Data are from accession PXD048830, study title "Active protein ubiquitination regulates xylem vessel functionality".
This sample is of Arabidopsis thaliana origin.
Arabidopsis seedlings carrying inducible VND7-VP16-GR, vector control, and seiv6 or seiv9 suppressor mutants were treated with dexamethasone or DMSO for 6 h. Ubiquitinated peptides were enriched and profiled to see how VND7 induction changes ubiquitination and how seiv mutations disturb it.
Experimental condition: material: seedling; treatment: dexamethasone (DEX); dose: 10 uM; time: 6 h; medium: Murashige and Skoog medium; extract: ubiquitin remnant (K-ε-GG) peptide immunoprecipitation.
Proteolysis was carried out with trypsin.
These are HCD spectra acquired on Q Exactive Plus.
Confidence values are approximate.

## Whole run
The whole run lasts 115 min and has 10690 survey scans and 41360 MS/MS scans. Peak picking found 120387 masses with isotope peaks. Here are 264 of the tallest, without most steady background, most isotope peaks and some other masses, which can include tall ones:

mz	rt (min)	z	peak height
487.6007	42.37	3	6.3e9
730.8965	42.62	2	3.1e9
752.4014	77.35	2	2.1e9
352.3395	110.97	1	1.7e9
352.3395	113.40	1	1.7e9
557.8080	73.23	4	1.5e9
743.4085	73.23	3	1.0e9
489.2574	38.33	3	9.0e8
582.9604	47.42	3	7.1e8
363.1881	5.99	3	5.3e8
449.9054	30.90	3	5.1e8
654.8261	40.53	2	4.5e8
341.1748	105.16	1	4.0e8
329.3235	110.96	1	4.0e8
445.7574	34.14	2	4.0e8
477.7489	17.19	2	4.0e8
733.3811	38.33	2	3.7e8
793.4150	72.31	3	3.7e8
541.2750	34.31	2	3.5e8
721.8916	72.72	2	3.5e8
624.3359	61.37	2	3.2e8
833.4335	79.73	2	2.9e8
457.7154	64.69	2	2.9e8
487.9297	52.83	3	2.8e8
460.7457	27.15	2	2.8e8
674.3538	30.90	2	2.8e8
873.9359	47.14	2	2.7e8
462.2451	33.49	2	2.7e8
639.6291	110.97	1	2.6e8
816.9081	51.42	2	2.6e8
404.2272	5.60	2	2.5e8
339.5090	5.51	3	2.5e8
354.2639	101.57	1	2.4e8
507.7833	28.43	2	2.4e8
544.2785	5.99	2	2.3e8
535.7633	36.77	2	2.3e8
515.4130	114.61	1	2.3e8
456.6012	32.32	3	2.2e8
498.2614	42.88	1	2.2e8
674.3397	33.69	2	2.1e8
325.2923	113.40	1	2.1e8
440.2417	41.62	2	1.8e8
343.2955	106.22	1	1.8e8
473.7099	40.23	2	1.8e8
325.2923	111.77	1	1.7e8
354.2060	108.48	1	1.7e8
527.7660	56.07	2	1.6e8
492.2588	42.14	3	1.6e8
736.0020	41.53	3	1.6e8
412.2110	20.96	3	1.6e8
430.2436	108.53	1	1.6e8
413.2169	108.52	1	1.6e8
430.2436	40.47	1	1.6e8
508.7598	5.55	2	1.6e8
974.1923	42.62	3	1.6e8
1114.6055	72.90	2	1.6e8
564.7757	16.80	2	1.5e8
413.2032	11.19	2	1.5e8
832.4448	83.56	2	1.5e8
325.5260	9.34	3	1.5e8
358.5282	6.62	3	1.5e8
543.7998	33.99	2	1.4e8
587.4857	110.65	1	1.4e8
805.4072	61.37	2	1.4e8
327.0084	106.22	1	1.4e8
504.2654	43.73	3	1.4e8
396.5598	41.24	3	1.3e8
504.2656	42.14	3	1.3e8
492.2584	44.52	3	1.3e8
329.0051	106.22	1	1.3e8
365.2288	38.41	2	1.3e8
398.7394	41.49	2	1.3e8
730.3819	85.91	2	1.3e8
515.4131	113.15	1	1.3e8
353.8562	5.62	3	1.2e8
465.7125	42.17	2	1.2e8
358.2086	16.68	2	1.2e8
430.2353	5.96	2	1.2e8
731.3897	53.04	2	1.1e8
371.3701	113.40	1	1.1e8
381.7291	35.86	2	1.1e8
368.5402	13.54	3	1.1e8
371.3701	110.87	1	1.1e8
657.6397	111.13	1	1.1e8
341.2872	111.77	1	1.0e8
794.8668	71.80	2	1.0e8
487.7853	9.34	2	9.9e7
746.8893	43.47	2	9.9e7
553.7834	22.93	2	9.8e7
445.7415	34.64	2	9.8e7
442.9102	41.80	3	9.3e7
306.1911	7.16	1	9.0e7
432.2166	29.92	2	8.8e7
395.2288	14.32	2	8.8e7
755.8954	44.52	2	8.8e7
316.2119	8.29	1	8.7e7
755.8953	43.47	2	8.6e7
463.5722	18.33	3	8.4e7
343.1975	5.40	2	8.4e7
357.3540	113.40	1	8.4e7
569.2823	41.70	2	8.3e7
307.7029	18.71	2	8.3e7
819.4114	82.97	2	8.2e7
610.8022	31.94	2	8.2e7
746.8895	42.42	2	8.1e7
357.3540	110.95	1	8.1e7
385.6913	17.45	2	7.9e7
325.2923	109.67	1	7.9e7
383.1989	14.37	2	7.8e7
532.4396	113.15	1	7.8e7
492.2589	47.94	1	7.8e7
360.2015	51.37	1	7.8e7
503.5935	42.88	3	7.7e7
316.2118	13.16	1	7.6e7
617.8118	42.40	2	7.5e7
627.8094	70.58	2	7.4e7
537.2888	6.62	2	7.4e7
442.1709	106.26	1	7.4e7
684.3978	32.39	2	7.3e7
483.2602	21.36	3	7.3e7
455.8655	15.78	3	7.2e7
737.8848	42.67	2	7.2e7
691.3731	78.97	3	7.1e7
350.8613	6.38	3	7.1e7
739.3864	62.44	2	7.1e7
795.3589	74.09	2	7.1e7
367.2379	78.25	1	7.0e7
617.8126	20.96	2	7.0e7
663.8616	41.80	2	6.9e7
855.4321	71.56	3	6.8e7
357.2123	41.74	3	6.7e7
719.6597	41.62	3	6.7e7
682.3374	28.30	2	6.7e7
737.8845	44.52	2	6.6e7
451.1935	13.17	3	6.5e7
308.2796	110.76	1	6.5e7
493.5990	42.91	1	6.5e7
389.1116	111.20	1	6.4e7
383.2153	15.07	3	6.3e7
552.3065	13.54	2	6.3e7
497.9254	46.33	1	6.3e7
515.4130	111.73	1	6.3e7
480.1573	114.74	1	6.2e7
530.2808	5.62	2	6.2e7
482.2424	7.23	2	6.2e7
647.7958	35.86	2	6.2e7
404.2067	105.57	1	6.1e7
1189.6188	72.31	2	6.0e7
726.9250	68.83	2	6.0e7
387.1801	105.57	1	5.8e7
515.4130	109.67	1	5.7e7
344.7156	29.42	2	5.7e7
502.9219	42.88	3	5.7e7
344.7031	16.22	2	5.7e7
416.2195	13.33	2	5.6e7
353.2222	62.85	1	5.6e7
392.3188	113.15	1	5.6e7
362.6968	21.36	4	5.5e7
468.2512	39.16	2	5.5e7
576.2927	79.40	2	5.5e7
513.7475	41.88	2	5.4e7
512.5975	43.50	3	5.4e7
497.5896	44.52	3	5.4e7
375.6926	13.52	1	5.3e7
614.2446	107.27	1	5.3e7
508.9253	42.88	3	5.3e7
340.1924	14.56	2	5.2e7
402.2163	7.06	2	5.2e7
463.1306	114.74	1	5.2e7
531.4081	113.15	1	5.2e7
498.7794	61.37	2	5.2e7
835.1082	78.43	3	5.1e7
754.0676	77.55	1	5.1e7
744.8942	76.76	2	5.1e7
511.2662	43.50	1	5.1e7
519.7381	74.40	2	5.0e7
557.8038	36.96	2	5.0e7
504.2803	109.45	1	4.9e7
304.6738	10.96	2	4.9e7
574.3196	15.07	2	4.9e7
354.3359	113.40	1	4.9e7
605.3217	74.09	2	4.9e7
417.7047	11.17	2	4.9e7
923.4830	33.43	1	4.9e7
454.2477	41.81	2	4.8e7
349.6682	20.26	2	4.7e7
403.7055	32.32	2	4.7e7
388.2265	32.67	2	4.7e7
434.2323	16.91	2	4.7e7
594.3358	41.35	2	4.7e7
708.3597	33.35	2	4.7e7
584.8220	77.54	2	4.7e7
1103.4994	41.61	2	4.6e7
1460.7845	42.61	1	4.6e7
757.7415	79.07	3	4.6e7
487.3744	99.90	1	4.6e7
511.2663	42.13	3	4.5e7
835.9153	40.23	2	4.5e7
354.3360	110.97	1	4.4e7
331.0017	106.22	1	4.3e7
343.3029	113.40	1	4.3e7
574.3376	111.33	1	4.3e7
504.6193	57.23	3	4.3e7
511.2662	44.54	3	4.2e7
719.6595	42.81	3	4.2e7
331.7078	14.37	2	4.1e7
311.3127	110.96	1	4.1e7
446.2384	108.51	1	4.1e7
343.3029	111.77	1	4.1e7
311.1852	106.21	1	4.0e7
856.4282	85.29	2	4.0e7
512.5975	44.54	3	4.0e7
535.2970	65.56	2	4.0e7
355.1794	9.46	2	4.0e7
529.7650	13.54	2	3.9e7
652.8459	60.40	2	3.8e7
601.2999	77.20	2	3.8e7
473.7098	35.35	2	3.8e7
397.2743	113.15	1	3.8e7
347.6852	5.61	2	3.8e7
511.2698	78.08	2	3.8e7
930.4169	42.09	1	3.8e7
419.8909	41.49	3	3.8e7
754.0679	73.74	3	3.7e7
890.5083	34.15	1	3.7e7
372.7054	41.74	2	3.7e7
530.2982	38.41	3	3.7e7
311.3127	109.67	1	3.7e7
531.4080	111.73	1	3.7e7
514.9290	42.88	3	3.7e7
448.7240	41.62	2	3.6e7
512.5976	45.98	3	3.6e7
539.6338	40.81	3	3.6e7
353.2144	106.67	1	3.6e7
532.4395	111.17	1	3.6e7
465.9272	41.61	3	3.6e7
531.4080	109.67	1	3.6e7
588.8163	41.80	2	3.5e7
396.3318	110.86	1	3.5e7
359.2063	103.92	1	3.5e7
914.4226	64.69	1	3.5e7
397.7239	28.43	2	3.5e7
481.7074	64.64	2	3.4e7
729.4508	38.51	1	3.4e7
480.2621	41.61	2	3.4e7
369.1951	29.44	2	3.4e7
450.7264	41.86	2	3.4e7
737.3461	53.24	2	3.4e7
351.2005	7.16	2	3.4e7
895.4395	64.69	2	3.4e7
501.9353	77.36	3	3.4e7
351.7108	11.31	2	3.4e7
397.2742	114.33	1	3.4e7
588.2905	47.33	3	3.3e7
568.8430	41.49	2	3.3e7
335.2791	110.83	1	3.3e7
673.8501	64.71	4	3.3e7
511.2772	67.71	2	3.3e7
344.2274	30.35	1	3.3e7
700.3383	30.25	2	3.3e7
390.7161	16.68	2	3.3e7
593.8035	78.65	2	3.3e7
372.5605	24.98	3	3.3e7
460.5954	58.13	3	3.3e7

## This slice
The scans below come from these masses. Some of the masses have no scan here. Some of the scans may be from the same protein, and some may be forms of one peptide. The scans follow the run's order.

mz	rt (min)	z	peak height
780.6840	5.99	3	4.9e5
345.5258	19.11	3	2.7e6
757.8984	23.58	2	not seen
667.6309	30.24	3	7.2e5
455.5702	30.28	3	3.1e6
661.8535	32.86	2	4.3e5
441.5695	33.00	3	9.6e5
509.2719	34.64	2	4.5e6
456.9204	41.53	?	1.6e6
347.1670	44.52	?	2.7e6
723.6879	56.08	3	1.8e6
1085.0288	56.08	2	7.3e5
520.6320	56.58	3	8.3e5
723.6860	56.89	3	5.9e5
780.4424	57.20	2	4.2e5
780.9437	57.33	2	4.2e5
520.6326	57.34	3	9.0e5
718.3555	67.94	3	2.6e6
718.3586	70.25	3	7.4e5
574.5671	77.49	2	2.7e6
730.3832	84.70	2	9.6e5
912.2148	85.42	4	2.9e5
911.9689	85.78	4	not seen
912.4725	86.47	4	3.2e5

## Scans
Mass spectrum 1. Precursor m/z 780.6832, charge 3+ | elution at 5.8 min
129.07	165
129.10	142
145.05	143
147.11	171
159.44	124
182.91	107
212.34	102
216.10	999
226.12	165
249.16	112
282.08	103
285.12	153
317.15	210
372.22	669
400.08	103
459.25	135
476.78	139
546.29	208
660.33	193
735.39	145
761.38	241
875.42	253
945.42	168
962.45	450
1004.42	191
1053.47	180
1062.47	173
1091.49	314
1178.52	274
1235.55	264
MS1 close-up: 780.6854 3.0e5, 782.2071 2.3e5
Ion assignments:
y1 +K 147.11
y3 +PQ 372.22
y4 +S 459.25
y5 +S 546.29
y6 +N 660.33
y7 +T 761.38
y8 +N 875.42
y9 +S 962.45
y10 +E 1091.49
y11 +S 1178.52
y12 +G 1235.55
y20++ 1062.47
b2 +TN 216.10
b3 +T 317.15
y1-H2O 129.10
y9-NH3 945.42
y20-H2O++ 1053.47
int. PQ 226.12
Leading candidate: TNTGGK(gg)ESNTGSESNTNSSPQK isolated at M+1 (98%)

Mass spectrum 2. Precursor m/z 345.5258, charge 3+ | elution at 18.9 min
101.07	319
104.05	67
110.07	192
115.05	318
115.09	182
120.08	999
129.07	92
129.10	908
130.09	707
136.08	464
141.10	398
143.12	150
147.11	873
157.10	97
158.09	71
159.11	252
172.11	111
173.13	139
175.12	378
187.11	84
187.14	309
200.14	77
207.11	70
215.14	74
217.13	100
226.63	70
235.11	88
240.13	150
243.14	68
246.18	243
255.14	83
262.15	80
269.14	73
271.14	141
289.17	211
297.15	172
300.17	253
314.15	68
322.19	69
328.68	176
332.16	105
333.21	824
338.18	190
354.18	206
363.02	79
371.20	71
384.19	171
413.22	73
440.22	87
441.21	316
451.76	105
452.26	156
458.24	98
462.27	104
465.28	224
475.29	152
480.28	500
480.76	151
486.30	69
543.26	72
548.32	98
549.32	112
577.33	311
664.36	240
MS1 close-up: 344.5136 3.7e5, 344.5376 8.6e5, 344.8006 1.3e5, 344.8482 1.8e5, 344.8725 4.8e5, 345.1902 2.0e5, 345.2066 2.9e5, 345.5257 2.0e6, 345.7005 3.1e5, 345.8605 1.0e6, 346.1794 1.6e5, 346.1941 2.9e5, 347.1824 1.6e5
Ion assignments:
y1 +K 147.11
y2 +V 246.18
y3 +S 333.21
y4 +F 480.28
y5 +P 577.33
y5++ 289.17
y6 +S 664.36
b2 +QK(gg) 371.20
b3 +S 458.24
y1-H2O 129.10
y1-NH3 130.09
y4-H2O 462.27
b2-NH3 354.18
b3-H2O 440.22
b3-NH3 441.21
b4-H2O++ 269.14
a1 101.07
int. SV-CO 159.11
int. SV 187.11
int. FS-CO 207.11
int. FS 235.11
int. SPF-H2O 314.15
int. SPF 332.16
Imm-F 120.08
Leading candidate: QK(gg)SPFSVK (99%)

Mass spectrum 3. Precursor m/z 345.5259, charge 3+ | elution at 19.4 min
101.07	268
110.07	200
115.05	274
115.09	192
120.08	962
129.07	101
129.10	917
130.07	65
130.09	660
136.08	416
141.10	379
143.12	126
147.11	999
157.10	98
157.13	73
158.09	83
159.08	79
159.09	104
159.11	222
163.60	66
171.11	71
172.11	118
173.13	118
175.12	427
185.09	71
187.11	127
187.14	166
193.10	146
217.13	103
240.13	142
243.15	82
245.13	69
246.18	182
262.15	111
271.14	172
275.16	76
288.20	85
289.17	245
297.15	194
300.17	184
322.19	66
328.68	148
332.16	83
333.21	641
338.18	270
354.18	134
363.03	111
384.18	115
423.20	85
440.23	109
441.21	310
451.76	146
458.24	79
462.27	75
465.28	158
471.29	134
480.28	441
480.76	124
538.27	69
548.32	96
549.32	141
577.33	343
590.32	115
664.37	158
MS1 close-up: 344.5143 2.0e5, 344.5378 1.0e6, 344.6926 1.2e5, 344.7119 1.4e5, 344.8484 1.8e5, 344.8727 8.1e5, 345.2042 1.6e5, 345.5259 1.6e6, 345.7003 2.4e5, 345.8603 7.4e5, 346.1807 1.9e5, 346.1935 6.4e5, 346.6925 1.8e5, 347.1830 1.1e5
The same precursor as scan 2. Recurring here: that scan's b3, y1, y2, y3, y4, y5, y5++ and y6.
Ion assignments:
y1 +K 147.11
y2 +V 246.18
y3 +S 333.21
y4 +F 480.28
y5 +P 577.33
y5++ 289.17
y6 +S 664.37
b3 +QK(gg)S 458.24
y1-H2O 129.10
y1-NH3 130.09
y4-H2O 462.27
b2-NH3 354.18
b3-H2O 440.23
b3-NH3 441.21
b4-NH3 538.27
a1 101.07
int. SP-CO 157.10
int. SV-CO 159.11
int. SP 185.09
int. SV 187.11
int. PF-CO 217.13
int. PF 245.13
int. SPF 332.16
Imm-F 120.08
Leading candidate: QK(gg)SPFSVK (99%)

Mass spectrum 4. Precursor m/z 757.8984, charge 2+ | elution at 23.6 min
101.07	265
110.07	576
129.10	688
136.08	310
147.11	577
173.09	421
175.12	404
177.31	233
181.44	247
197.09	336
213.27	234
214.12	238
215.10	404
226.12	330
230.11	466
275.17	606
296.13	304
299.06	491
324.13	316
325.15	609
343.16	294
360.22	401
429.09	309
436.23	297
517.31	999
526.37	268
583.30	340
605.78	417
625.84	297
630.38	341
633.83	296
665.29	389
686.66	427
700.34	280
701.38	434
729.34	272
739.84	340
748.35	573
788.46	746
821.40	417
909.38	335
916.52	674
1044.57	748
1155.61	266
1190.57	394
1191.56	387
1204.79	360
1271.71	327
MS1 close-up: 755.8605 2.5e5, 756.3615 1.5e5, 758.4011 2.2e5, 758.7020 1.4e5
Ion assignments:
y1 +K 147.11
y3 +GA 275.17
y4 +K(gg) 517.31
y7 +SAI 788.46
y8 +Q 916.52
y9 +Q 1044.57
y12++ +TQQ 701.38
b2 +(ac)-AT 215.10
b3 +Q 343.16
y1-H2O 129.10
y10-NH3 1155.61
b2-H2O 197.09
b3-H2O 325.15
Imm-Q 101.07
Leading candidate: (ac)-ATQQQQSAIK(gg)GAK (99%)

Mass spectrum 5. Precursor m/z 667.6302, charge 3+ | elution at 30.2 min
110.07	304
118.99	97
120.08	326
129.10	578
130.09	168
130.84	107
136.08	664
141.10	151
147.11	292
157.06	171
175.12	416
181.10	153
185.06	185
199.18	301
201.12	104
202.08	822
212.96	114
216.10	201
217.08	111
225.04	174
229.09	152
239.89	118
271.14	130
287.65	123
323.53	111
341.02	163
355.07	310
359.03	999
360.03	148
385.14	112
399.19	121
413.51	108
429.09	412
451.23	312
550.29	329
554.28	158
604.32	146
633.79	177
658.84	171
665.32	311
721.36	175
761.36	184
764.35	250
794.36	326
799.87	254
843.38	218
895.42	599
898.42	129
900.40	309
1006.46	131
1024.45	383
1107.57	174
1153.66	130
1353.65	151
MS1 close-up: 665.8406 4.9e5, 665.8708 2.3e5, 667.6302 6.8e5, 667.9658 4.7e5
Ion assignments:
y1 +R 175.12
y3 +FE 451.23
y4 +V 550.29
y5 +D 665.32
y6 +E 794.36
y7 +T 895.42
y8 +E 1024.45
y9++ +K(gg) 633.79
y12++ +SSS 764.35
y13++ +A 799.87
y14++ +S 843.38
y15++ +N 900.40
b2 +SN 202.08
y8-H2O 1006.46
b2-NH3 185.06
b4-H2O 385.14
int. NN 229.09
Imm-F 120.08
Leading candidate: SNNSASSSK(gg)ETEDVFER (99%)

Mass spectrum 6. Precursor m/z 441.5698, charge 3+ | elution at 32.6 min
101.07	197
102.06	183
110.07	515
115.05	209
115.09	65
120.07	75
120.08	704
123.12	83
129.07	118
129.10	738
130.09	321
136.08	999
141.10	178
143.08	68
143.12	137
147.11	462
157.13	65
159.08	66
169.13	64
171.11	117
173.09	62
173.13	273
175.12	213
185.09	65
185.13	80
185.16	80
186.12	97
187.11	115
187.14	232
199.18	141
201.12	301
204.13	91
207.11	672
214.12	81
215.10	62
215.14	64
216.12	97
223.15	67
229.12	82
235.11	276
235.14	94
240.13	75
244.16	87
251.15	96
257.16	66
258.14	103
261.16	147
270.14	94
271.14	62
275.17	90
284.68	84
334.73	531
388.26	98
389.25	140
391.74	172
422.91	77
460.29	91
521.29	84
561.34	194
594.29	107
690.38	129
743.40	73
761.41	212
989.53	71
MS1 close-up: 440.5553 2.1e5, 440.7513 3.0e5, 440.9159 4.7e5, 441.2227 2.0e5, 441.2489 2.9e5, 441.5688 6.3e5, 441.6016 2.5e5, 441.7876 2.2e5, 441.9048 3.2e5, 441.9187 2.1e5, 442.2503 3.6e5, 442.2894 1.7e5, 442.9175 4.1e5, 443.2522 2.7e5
Ion assignments:
y1 +K 147.11
y2 +K(gg) 389.25
y3 +A 460.29
y4 +T 561.34
y5 +E 690.38
y6 +A 761.41
y8 +DI 989.53
b2 +AY 235.11
y1-H2O 129.10
y1-NH3 130.09
y6-H2O 743.40
a2 207.11
Imm-E 102.06
Imm-Y 136.08
Leading candidate: AYVDIAETAK(gg)K (99%)

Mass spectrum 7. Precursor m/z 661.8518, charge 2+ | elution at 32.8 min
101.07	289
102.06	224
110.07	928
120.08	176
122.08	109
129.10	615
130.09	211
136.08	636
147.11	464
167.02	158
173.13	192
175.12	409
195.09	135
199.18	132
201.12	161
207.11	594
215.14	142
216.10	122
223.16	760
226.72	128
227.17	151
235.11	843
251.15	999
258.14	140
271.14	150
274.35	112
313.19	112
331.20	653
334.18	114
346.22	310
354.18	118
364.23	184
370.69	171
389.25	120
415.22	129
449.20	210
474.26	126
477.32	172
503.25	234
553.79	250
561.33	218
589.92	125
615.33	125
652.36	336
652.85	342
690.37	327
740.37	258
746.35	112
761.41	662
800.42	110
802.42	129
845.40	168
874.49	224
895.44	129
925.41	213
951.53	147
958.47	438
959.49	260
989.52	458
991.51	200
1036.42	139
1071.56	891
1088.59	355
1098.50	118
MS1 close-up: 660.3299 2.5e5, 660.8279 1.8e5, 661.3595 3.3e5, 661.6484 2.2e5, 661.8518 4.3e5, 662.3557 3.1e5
The same neutral mass as scan 6, in a different charge state and at about the same time. Shared peaks include scan 6's b2, y1, y2, y4, y5, y6 and y8.
Ion assignments:
y1 +K 147.11
y2 +K(gg) 389.25
y4 +TA 561.33
y5 +E 690.37
y6 +A 761.41
y7 +I 874.49
y8 +D 989.52
y9 +V 1088.59
b2 +AY 235.11
b3 +V 334.18
b4 +D 449.20
y1-H2O 129.10
y1-NH3 130.09
y9-NH3 1071.56
b8-H2O 845.40
a2 207.11
precursor-H2O++ 652.85
Imm-E 102.06
Imm-Y 136.08
Leading candidate: AYVDIAETAK(gg)K (99%)

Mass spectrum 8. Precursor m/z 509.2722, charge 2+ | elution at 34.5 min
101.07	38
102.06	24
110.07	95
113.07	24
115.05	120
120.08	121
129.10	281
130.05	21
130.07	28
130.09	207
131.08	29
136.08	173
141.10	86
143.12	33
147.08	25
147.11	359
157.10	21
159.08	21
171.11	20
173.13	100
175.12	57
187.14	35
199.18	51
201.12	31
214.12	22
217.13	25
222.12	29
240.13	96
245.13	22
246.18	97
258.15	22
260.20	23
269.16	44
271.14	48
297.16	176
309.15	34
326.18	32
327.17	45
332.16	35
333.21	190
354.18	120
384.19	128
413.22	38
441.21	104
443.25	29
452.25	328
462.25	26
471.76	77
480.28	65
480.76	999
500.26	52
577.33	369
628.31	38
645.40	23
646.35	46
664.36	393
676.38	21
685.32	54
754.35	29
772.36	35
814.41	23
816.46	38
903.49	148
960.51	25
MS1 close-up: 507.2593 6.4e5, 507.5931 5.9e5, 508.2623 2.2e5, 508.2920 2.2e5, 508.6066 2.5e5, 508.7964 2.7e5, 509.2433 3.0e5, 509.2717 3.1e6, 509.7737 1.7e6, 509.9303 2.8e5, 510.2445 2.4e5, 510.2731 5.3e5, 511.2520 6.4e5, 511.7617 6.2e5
Relative to scan 2, this peptide measures about 17.03 Da lighter. Shared peaks include scan 2's y1, y2, y3, y4, y5 and y6. Shifted by that mass: scan 2's b2 to 354.18, b3 to 441.21.
Ion assignments:
y1 +K 147.11
y2 +V 246.18
y3 +S 333.21
y4 +F 480.28
y5 +P 577.33
y6 +S 664.36
b2 +(pyro)-QK(gg) 354.18
b3 +S 441.21
b5 +PF 685.32
b6 +S 772.36
y1-H2O 129.10
y1-NH3 130.09
y6-H2O 646.35
b6-H2O 754.35
a2 326.18
a3 413.22
int. SPF 332.16
Imm-Q 101.07
Imm-F 120.08
Leading candidate: (pyro)-QK(gg)SPFSVK (99%)

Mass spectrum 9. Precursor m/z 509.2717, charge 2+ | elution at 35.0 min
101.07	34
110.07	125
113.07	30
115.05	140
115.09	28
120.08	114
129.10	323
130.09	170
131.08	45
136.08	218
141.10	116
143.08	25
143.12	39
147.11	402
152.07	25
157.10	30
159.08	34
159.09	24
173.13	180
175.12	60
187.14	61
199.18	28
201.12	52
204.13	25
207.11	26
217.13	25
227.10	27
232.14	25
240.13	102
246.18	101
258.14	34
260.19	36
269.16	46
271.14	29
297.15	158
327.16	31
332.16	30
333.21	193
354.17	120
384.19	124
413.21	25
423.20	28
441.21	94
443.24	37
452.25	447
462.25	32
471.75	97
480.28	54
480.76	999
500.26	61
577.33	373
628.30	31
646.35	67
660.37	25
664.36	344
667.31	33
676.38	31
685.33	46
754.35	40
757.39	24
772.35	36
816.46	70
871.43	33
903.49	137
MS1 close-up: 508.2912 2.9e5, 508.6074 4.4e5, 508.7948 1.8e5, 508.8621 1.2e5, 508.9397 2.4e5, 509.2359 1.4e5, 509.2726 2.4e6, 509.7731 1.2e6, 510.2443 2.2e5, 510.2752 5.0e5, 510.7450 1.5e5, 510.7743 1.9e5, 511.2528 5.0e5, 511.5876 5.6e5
Same precursor as scan 8. Shared peaks include that scan's b5, b6, y1, y2, y3, y4, y5 and y6.
Ion assignments:
y1 +K 147.11
y2 +V 246.18
y3 +S 333.21
y4 +F 480.28
y5 +P 577.33
y6 +S 664.36
b2 +(pyro)-QK(gg) 354.17
b3 +S 441.21
b5 +PF 685.33
b6 +S 772.35
b7 +V 871.43
y1-H2O 129.10
y1-NH3 130.09
y6-H2O 646.35
b3-H2O 423.20
b5-H2O 667.31
b6-H2O 754.35
a3 413.21
int. SPF 332.16
Imm-Q 101.07
Imm-F 120.08
Leading candidate: (pyro)-QK(gg)SPFSVK (99%)

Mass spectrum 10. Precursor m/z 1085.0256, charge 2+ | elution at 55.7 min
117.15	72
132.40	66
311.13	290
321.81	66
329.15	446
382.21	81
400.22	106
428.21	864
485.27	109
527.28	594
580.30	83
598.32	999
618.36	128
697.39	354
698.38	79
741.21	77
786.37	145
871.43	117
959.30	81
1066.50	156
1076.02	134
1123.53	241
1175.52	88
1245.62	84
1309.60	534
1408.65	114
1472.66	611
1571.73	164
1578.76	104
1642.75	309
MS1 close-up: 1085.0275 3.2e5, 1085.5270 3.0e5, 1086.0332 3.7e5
Ion assignments:
y4 618.36
y8 1066.50
y9 +G 1123.53
y11 +GE 1309.60
y12 +Y 1472.66
y13 +V 1571.73
y13++ 786.37
y14 +A 1642.75
y15++ +V 871.43
b4 329.15
b5 +V 428.21
b6 +V 527.28
b7 +A 598.32
b8 +V 697.39
b4-H2O 311.13
b7-H2O 580.30
a5 400.22
precursor-H2O++ 1076.02
Leading candidate: (ac)-AGTGVVAVYGEGAM(ox)TETK(gg)QK (90%)

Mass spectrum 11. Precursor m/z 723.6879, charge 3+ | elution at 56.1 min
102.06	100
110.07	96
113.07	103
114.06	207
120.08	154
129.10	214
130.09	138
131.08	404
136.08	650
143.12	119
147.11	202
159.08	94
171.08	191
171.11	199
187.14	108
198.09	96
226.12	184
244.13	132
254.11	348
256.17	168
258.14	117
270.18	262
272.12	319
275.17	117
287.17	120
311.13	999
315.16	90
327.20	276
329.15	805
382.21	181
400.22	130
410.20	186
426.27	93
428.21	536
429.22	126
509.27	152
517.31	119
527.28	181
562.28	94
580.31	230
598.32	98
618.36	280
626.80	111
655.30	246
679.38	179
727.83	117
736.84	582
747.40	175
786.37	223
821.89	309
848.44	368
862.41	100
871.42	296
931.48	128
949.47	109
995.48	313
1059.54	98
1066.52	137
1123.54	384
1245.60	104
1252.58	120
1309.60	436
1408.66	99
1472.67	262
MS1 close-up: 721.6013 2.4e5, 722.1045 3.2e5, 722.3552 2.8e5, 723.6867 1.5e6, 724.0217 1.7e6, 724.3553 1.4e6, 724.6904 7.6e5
The same neutral mass as scan 10, in a different charge state and at about the same time. The peaks in common include that scan's b7, y4, y8, y9, y11, y12, y13++ and y15++.
Ion assignments:
y1 +K 147.11
y2 +Q 275.17
y3 +K(gg) 517.31
y4 +T 618.36
y5 +E 747.40
y6 +T 848.44
y7 +M(ox) 995.48
y8 +A 1066.52
y9 +G 1123.54
y9++ 562.28
y10 +E 1252.58
y10++ 626.80
y11 +G 1309.60
y11++ 655.30
y12 +Y 1472.67
y12++ 736.84
y13++ +V 786.37
y14++ +A 821.89
y15++ +V 871.42
y17++ +GV 949.47
b1 +(ac)-A 114.06
b2 +G 171.08
b3 +T 272.12
b4 +G 329.15
b5 +V 428.21
b6 +V 527.28
b7 +A 598.32
y1-H2O 129.10
y1-NH3 130.09
y2-NH3 258.14
y7-CH4SO 931.48
y9-CH4SO 1059.54
y11-CH4SO 1245.60
y12-H2O++ 727.83
y15-H2O++ 862.41
b3-H2O 254.11
b4-H2O 311.13
b5-H2O 410.20
b6-H2O 509.27
b7-H2O 580.31
b8-H2O 679.38
a3 244.13
a5 400.22
int. GT-CO 131.08
int. VA-CO 143.12
int. GT 159.08
int. VA 171.11
int. GVV 256.17
int. VVA 270.18
int. GTGV 315.16
int. GVVA 327.20
Imm-E 102.06
Imm-Y 136.08
Leading candidate: (ac)-AGTGVVAVYGEGAM(ox)TETK(gg)QK (99%)

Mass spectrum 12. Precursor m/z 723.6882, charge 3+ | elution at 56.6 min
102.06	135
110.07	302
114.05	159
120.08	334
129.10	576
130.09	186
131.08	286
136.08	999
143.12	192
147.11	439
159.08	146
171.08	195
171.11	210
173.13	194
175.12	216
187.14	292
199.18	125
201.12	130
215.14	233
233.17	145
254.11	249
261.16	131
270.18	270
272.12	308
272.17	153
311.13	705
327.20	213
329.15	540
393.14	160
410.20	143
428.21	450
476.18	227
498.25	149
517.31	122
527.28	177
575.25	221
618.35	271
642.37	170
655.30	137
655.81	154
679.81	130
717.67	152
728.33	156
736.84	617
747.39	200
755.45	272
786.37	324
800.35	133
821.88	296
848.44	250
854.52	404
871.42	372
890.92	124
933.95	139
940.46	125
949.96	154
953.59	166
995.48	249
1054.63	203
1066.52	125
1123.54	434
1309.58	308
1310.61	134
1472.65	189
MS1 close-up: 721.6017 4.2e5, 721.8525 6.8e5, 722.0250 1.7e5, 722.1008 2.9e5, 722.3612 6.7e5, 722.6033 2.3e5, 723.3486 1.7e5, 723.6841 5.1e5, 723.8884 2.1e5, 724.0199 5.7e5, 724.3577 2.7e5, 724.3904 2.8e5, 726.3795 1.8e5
The same precursor as scan 11. Shared peaks include that scan's y9, y11, y11++, y12, y12++, y13++, y14++ and y15++.
Ion assignments:
y1 +K 147.11
y3 +K(gg)Q 517.31
y4 +T 618.35
y5 +E 747.39
y6 +T 848.44
y7 +M(ox) 995.48
y7++ 498.25
y8 +A 1066.52
y9 +G 1123.54
y11 +GE 1309.58
y11++ 655.30
y12 +Y 1472.65
y12++ 736.84
y13++ +V 786.37
y14++ +A 821.88
y15++ +V 871.42
b1 +(ac)-A 114.05
b2 +G 171.08
b3 +T 272.12
b4 +G 329.15
b5 +V 428.21
b6 +V 527.28
y1-H2O 129.10
y1-NH3 130.09
y12-NH3++ 728.33
y17-H2O++ 940.46
b3-H2O 254.11
b4-H2O 311.13
b5-H2O 410.20
precursor-H2O+++ 717.67
int. GT-CO 131.08
int. VA-CO 143.12
int. GT 159.08
int. VA 171.11
int. VVA 270.18
int. GVVA 327.20
Imm-E 102.06
Imm-Y 136.08
Leading candidate: (ac)-AGTGVVAVYGEGAM(ox)TETK(gg)QK (98%)

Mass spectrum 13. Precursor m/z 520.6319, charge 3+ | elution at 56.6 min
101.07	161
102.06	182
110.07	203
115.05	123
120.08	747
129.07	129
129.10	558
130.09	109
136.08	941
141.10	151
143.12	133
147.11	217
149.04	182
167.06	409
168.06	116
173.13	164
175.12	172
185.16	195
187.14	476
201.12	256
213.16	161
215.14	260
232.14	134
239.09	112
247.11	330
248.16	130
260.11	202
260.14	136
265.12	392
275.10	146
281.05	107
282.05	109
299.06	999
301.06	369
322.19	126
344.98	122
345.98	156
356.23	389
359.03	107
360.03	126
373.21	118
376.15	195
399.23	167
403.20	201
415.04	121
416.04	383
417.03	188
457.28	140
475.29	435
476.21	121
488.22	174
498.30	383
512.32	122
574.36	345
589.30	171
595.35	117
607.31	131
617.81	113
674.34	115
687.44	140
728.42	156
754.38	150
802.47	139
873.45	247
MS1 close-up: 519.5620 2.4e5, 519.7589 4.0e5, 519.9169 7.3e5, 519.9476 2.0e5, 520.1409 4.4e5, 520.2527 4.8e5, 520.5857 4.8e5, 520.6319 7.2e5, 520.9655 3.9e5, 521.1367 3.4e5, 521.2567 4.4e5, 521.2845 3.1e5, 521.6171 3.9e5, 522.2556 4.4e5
Ion assignments:
y1 +K 147.11
y2 +T 248.16
y4 +VQ 475.29
y5 +V 574.36
y6 +L 687.44
y7 +D 802.47
b2 +K(gg)I 356.23
b4 +AA 498.30
b5 +P 595.35
b7 +YD 873.45
y1-H2O 129.10
y1-NH3 130.09
y4-H2O 457.28
int. PYD 376.15
int. AAPY 403.20
Imm-Q 101.07
Imm-Y 136.08
Leading candidate: K(gg)IAAPYDLVVQTK (99%)

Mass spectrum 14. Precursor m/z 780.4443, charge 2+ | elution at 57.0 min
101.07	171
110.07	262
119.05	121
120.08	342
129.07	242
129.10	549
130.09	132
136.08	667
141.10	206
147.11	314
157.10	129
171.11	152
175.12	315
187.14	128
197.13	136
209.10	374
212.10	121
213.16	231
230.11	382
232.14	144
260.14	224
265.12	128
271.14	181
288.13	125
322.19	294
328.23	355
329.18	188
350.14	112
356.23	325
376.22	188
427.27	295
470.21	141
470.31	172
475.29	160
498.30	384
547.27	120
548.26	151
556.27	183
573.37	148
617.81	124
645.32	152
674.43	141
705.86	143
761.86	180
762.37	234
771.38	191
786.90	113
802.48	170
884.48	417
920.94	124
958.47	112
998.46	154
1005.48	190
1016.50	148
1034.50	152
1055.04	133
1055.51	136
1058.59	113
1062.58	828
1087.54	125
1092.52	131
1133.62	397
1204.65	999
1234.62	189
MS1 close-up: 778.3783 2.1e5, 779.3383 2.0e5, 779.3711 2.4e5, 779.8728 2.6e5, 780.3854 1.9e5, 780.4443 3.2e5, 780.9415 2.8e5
The same neutral mass as scan 13, in a different charge state and at about the same time. Shared peaks include scan 13's b2, b4, y1, y4 and y7.
Ion assignments:
y1 +K 147.11
y3 +QT 376.22
y4 +V 475.29
y7 +DLV 802.48
y9 +PY 1062.58
y10 +A 1133.62
y11 +A 1204.65
b2 +K(gg)I 356.23
b3 +A 427.27
b4 +A 498.30
y1-H2O 129.10
y1-NH3 130.09
a2 328.23
a4 470.31
int. VQT 329.18
Imm-Q 101.07
Imm-Y 136.08
Leading candidate: K(gg)IAAPYDLVVQTK (99%)

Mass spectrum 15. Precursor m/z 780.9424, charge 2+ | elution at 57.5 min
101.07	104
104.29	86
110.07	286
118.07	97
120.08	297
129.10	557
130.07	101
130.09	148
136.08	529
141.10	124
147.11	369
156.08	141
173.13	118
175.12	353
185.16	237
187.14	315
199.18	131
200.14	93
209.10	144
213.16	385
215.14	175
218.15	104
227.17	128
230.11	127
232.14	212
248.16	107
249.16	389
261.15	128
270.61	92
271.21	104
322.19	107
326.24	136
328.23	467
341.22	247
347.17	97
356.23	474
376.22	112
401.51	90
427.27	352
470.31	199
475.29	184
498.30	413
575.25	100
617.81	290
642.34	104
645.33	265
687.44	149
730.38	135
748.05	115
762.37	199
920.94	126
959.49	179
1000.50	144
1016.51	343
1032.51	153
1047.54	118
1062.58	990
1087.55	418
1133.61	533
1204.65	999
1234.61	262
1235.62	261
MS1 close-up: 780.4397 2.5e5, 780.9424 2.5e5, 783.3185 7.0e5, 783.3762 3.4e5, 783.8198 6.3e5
Ion assignments:
y1 +K 147.11
y2 +T 248.16
y3 +Q 376.22
y4 +V 475.29
y6 +LV 687.44
y9 +PYD 1062.58
y10 +A 1133.61
y11 +A 1204.65
b2 +K(gg)I 356.23
b3 +A 427.27
b4 +A 498.30
y1-H2O 129.10
y1-NH3 130.09
a2 328.23
a4 470.31
Imm-Q 101.07
Imm-Y 136.08
Leading candidate: K(gg)IAAPYDLVVQTK isolated at M+1 (99%)

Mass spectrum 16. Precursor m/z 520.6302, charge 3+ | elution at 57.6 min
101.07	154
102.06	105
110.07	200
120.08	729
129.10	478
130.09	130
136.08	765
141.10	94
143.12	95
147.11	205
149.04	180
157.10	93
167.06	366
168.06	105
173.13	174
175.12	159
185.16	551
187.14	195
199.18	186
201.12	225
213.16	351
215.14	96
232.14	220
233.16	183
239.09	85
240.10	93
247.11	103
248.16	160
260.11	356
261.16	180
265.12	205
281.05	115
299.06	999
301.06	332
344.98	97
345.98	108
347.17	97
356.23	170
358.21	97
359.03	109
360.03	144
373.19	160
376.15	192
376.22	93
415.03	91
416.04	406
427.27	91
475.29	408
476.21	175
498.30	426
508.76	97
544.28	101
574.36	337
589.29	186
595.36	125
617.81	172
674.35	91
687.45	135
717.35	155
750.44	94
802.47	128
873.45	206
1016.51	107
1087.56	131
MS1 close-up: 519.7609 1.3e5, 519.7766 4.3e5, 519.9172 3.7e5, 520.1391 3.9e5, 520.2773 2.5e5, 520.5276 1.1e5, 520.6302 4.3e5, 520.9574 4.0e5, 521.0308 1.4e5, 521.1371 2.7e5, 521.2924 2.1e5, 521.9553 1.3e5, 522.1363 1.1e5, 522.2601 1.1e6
The same precursor as scan 13. The peaks in common include scan 13's b5, b7, y1, y2, y4, y5, y6 and y7.
Ion assignments:
y1 +K 147.11
y2 +T 248.16
y3 +Q 376.22
y4 +V 475.29
y5 +V 574.36
y6 +L 687.45
y7 +D 802.47
b2 +K(gg)I 356.23
b3 +A 427.27
b4 +A 498.30
b5 +P 595.36
b7 +YD 873.45
y1-H2O 129.10
y1-NH3 130.09
y3-H2O 358.21
int. PYD 376.15
Imm-Q 101.07
Imm-Y 136.08
Leading candidate: K(gg)IAAPYDLVVQTK (99%)

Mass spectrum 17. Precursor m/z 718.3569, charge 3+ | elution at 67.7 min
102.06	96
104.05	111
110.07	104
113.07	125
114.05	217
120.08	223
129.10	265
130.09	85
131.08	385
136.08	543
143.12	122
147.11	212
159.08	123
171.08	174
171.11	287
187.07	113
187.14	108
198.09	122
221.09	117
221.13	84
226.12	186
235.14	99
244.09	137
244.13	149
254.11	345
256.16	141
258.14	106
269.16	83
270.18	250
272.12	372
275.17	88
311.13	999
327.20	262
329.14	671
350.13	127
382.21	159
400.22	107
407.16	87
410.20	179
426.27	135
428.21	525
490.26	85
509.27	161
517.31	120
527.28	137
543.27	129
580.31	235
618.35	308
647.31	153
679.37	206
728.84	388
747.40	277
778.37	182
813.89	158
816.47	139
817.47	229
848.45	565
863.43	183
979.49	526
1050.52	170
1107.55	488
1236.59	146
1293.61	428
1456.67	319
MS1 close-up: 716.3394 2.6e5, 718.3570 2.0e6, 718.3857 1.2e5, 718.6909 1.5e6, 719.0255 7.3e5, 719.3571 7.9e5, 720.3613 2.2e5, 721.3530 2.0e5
Compared with scan 10, the neutral mass is about 15.99 Da lighter. Shared peaks include scan 10's b4, b5, b6 and y4. Shifted by that mass, divided by the ion's charge: scan 10's y8 to 1050.52, y9 to 1107.55, y11 to 1293.61, y12 to 1456.67, y13++ to 778.37.
Ion assignments:
y1 +K 147.11
y2 +Q 275.17
y3 +K(gg) 517.31
y4 +T 618.35
y5 +E 747.40
y6 +T 848.45
y7 +M 979.49
y8 +A 1050.52
y9 +G 1107.55
y10 +E 1236.59
y11 +G 1293.61
y11++ 647.31
y12 +Y 1456.67
y12++ 728.84
y13++ +V 778.37
y14++ +A 813.89
y15++ +V 863.43
b1 +(ac)-A 114.05
b2 +G 171.08
b3 +T 272.12
b4 +G 329.14
b5 +V 428.21
b6 +V 527.28
y1-H2O 129.10
y1-NH3 130.09
y2-NH3 258.14
b3-H2O 254.11
b4-H2O 311.13
b5-H2O 410.20
b6-H2O 509.27
b7-H2O 580.31
b8-H2O 679.37
a3 244.13
a5 400.22
int. GT-CO 131.08
int. VA-CO 143.12
int. GT 159.08
int. VA 171.11
int. GE 187.07
int. YG 221.09
int. GEG 244.09
int. GVV 256.16
int. VVA 270.18
int. GVVA 327.20
int. YGE 350.13
int. YGEG 407.16
Imm-E 102.06
Imm-M 104.05
Imm-Y 136.08
Leading candidate: (ac)-AGTGVVAVYGEGAMTETK(gg)QK (99%)

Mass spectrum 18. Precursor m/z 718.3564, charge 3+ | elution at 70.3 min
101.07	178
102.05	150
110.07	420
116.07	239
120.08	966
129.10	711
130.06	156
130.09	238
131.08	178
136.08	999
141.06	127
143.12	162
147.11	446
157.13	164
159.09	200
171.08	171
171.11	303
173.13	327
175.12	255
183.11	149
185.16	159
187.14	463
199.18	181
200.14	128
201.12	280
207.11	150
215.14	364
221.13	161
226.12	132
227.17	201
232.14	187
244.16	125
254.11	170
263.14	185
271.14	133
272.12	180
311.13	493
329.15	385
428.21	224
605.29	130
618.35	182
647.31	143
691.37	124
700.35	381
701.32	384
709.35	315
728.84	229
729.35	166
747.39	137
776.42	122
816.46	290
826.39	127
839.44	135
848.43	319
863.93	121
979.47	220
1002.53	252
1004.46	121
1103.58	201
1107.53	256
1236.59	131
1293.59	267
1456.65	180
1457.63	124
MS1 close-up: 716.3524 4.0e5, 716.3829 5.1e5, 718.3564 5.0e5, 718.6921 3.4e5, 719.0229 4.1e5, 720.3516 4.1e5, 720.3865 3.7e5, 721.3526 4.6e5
Same precursor as scan 17, but 3 min later. Recurring here: scan 17's y6, y7, y9, y10, y11, y11++, y12 and y12++.
Ion assignments:
y1 +K 147.11
y4 +TK(gg)Q 618.35
y5 +E 747.39
y6 +T 848.43
y7 +M 979.47
y9 +GA 1107.53
y10 +E 1236.59
y11 +G 1293.59
y11++ 647.31
y12 +Y 1456.65
y12++ 728.84
b2 +(ac)-AG 171.08
b3 +T 272.12
b4 +G 329.15
b5 +V 428.21
y1-H2O 129.10
y1-NH3 130.09
b3-H2O 254.11
b4-H2O 311.13
Imm-Q 101.07
Imm-E 102.05
Imm-Y 136.08
Leading candidate: (ac)-AGTGVVAVYGEGAMTETK(gg)QK (98%)

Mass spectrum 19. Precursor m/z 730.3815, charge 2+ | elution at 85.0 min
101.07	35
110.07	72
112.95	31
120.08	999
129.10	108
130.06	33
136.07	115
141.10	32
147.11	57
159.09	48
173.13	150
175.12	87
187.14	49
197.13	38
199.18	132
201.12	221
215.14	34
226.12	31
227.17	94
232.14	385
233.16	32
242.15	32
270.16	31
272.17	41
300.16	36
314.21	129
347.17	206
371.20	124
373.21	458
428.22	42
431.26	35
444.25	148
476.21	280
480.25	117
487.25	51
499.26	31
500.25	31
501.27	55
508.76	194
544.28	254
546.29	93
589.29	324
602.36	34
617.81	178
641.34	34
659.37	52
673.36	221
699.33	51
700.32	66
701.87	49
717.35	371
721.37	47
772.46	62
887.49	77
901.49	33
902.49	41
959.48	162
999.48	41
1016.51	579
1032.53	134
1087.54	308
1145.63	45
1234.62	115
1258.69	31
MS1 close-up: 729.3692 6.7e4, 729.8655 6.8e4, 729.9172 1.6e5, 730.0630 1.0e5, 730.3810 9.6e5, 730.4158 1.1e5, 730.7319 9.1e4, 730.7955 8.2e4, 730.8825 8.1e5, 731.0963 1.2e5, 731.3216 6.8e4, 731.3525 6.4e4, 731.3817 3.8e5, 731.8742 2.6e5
Ion assignments: none made
Leading candidate: unidentified

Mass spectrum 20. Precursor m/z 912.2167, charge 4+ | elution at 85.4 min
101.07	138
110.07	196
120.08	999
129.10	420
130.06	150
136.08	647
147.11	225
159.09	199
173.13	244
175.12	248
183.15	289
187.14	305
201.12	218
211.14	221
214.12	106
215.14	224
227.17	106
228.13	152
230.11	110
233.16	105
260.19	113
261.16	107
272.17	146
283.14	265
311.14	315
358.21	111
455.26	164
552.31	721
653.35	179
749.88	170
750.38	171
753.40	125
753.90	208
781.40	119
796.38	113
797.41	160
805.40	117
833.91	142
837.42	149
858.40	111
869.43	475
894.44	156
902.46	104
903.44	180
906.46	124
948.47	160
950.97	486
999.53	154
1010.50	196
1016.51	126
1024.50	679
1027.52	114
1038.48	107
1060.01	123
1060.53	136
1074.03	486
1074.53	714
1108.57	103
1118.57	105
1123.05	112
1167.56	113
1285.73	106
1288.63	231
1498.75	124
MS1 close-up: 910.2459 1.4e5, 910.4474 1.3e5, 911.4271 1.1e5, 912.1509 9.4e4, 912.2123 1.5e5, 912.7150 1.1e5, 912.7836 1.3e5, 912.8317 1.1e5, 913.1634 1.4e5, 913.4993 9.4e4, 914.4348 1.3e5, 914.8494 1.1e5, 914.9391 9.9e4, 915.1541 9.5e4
Ion assignments:
y1 +K 147.11
y2 +N 261.16
y3 +P 358.21
y4 +P 455.26
y4++ 228.13
y5 +P 552.31
y6 +T 653.35
y10 1027.52
y13 +SSS 1288.63
y15 +PI 1498.75
y15++ 749.88
y22++ 1118.57
b2 +II 227.17
b15++ 805.40
b16++ +G 833.91
b17++ +A 869.43
b18++ +Y 950.97
b19++ +F 1024.50
b20++ +V 1074.03
b26+++ 902.46
y1-H2O 129.10
y10-NH3 1010.50
int. SL-CO 173.13
int. PI-CO 183.15
int. LT-CO 187.14
int. SL 201.12
int. PI 211.14
int. LT 215.14
int. YF-CO 283.14
int. YF 311.14
Imm-H 110.07
Imm-F 120.08
Imm-Y 136.08
y15++ isotope 750.38
b20++ isotope 1074.53
Leading candidate: IIGFHGFADSHLNSLGAYFVPISSSSSSLTPPPNK isolated at M+1 (90%)

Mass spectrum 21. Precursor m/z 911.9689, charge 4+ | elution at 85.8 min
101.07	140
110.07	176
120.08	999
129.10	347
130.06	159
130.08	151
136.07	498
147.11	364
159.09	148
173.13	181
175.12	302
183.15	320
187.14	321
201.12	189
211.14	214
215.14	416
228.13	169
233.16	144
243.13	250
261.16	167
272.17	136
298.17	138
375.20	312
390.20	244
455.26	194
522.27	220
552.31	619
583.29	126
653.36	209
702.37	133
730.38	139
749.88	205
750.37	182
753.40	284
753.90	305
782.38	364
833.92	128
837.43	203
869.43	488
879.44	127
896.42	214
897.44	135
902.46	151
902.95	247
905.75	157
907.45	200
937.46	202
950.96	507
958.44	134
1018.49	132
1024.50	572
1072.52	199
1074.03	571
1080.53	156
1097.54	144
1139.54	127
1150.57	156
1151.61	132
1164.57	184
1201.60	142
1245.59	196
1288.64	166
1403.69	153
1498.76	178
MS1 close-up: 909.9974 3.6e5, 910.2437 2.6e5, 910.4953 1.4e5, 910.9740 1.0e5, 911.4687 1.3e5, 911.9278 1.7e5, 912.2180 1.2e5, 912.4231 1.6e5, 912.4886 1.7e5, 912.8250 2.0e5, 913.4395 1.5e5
Ion assignments:
y1 +K 147.11
y2 +N 261.16
y4 +PP 455.26
y4++ 228.13
y5 +P 552.31
y6 +T 653.36
y12 1201.60
y13 +S 1288.64
y15 +PI 1498.76
y15++ 749.88
b16++ 833.92
b17++ +A 869.43
b18++ +Y 950.96
b19++ +F 1024.50
b20++ +V 1074.03
y1-H2O 129.10
y1-NH3 130.08
y11-NH3 1097.54
b11-H2O 1164.57
precursor-H2O++++ 907.45
int. SL-CO 173.13
int. PI-CO 183.15
int. LT-CO 187.14
int. SL 201.12
int. PI 211.14
int. LT 215.14
int. PIS 298.17
Imm-H 110.07
Imm-F 120.08
Imm-Y 136.07
Leading candidate: IIGFHGFADSHLNSLGAYFVPISSSSSSLTPPPNK (90%)

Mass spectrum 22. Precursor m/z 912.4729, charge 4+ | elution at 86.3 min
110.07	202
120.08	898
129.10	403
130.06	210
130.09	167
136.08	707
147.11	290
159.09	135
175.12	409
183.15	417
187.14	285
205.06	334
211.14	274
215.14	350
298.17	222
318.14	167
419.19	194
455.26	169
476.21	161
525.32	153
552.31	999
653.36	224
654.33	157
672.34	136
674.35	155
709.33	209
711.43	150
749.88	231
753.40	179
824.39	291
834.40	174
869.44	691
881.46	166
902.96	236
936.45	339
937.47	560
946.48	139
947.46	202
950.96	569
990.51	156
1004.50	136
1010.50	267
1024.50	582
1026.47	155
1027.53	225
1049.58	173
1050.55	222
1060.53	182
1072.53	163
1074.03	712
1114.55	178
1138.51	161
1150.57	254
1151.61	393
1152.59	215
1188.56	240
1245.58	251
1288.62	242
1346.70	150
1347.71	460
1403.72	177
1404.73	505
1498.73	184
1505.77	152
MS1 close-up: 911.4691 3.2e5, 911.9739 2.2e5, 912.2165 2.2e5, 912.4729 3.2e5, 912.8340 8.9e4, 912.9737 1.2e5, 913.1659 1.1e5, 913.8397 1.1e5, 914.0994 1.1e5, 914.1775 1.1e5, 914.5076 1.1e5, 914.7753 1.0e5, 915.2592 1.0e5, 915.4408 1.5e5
Ion assignments:
y1 +K 147.11
y4 +PPN 455.26
y5 +P 552.31
y6 +T 653.36
y10 1027.53
y11 +S 1114.55
y13 +SS 1288.62
y15 +PI 1498.73
y15++ 749.88
b17++ 869.44
b18++ +Y 950.96
b19++ +F 1024.50
b20++ +V 1074.03
y1-H2O 129.10
y1-NH3 130.09
y10-NH3 1010.50
int. PIS 298.17
Imm-H 110.07
Imm-F 120.08
Imm-Y 136.08
Leading candidate: IIGFHGFADSHLNSLGAYFVPISSSSSSLTPPPNK isolated at M+2 (90%)

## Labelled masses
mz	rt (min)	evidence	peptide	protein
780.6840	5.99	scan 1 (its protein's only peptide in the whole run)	TNTGGK(gg)ESNTGSESNTNSSPQK isolated at M+1	JAL5 (rests on one peptide)
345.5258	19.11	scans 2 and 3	QK(gg)SPFSVK	PDX11 (or a close relative)
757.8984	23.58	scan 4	(ac)-ATQQQQSAIK(gg)GAK	SAE2
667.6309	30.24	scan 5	SNNSASSSK(gg)ETEDVFER	SAE2
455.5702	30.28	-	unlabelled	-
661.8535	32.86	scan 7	AYVDIAETAK(gg)K	SMT2
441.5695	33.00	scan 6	AYVDIAETAK(gg)K	SMT2
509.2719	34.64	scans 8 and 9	(pyro)-QK(gg)SPFSVK	PDX11 (or a close relative)
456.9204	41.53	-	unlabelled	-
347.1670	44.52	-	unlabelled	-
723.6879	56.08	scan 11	(ac)-AGTGVVAVYGEGAM(ox)TETK(gg)QK	PDX11 (or a close relative)
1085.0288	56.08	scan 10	(ac)-AGTGVVAVYGEGAM(ox)TETK(gg)QK	PDX11 (or a close relative)
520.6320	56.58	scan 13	K(gg)IAAPYDLVVQTK	PDX11
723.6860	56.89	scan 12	(ac)-AGTGVVAVYGEGAM(ox)TETK(gg)QK	PDX11 (or a close relative)
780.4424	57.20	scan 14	K(gg)IAAPYDLVVQTK	PDX11
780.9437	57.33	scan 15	K(gg)IAAPYDLVVQTK isolated at M+1	PDX11
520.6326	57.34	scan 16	K(gg)IAAPYDLVVQTK	PDX11
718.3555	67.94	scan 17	(ac)-AGTGVVAVYGEGAMTETK(gg)QK	PDX11 (or a close relative)
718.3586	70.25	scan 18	(ac)-AGTGVVAVYGEGAMTETK(gg)QK	PDX11 (or a close relative)
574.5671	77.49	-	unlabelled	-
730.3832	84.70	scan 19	unlabelled	-
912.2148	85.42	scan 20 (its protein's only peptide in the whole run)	IIGFHGFADSHLNSLGAYFVPISSSSSSLTPPPNK isolated at M+1	JAL5 (rests on one peptide)
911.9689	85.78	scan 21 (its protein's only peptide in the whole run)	IIGFHGFADSHLNSLGAYFVPISSSSSSLTPPPNK	JAL5 (rests on one peptide)
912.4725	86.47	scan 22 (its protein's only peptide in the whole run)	IIGFHGFADSHLNSLGAYFVPISSSSSSLTPPPNK isolated at M+2	JAL5 (rests on one peptide)

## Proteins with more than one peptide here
- Scans 1, 20, 21 and 22: 2 peptides of Jacalin-related lectin 5 (JAL5, Q9ZU23). These scans cover residues 411-432 and 552-586 of its 730 residues.
- Scans 2, 3, 8, 9, 10, 11, 12, 13, 14, 15, 16, 17 and 18: 3 peptides of Pyridoxal 5'-phosphate synthase subunit PDX1.1 (PDX11, O80448). These scans cover residues 2-27 and 205-217 of its 309 residues. 2 of the peptides could also come from a close relative.
- Scans 4 and 5: 2 peptides of SUMO-activating enzyme subunit 2 (SAE2, Q9SJT1). These scans cover residues 2-14 and 206-222 of its 700 residues.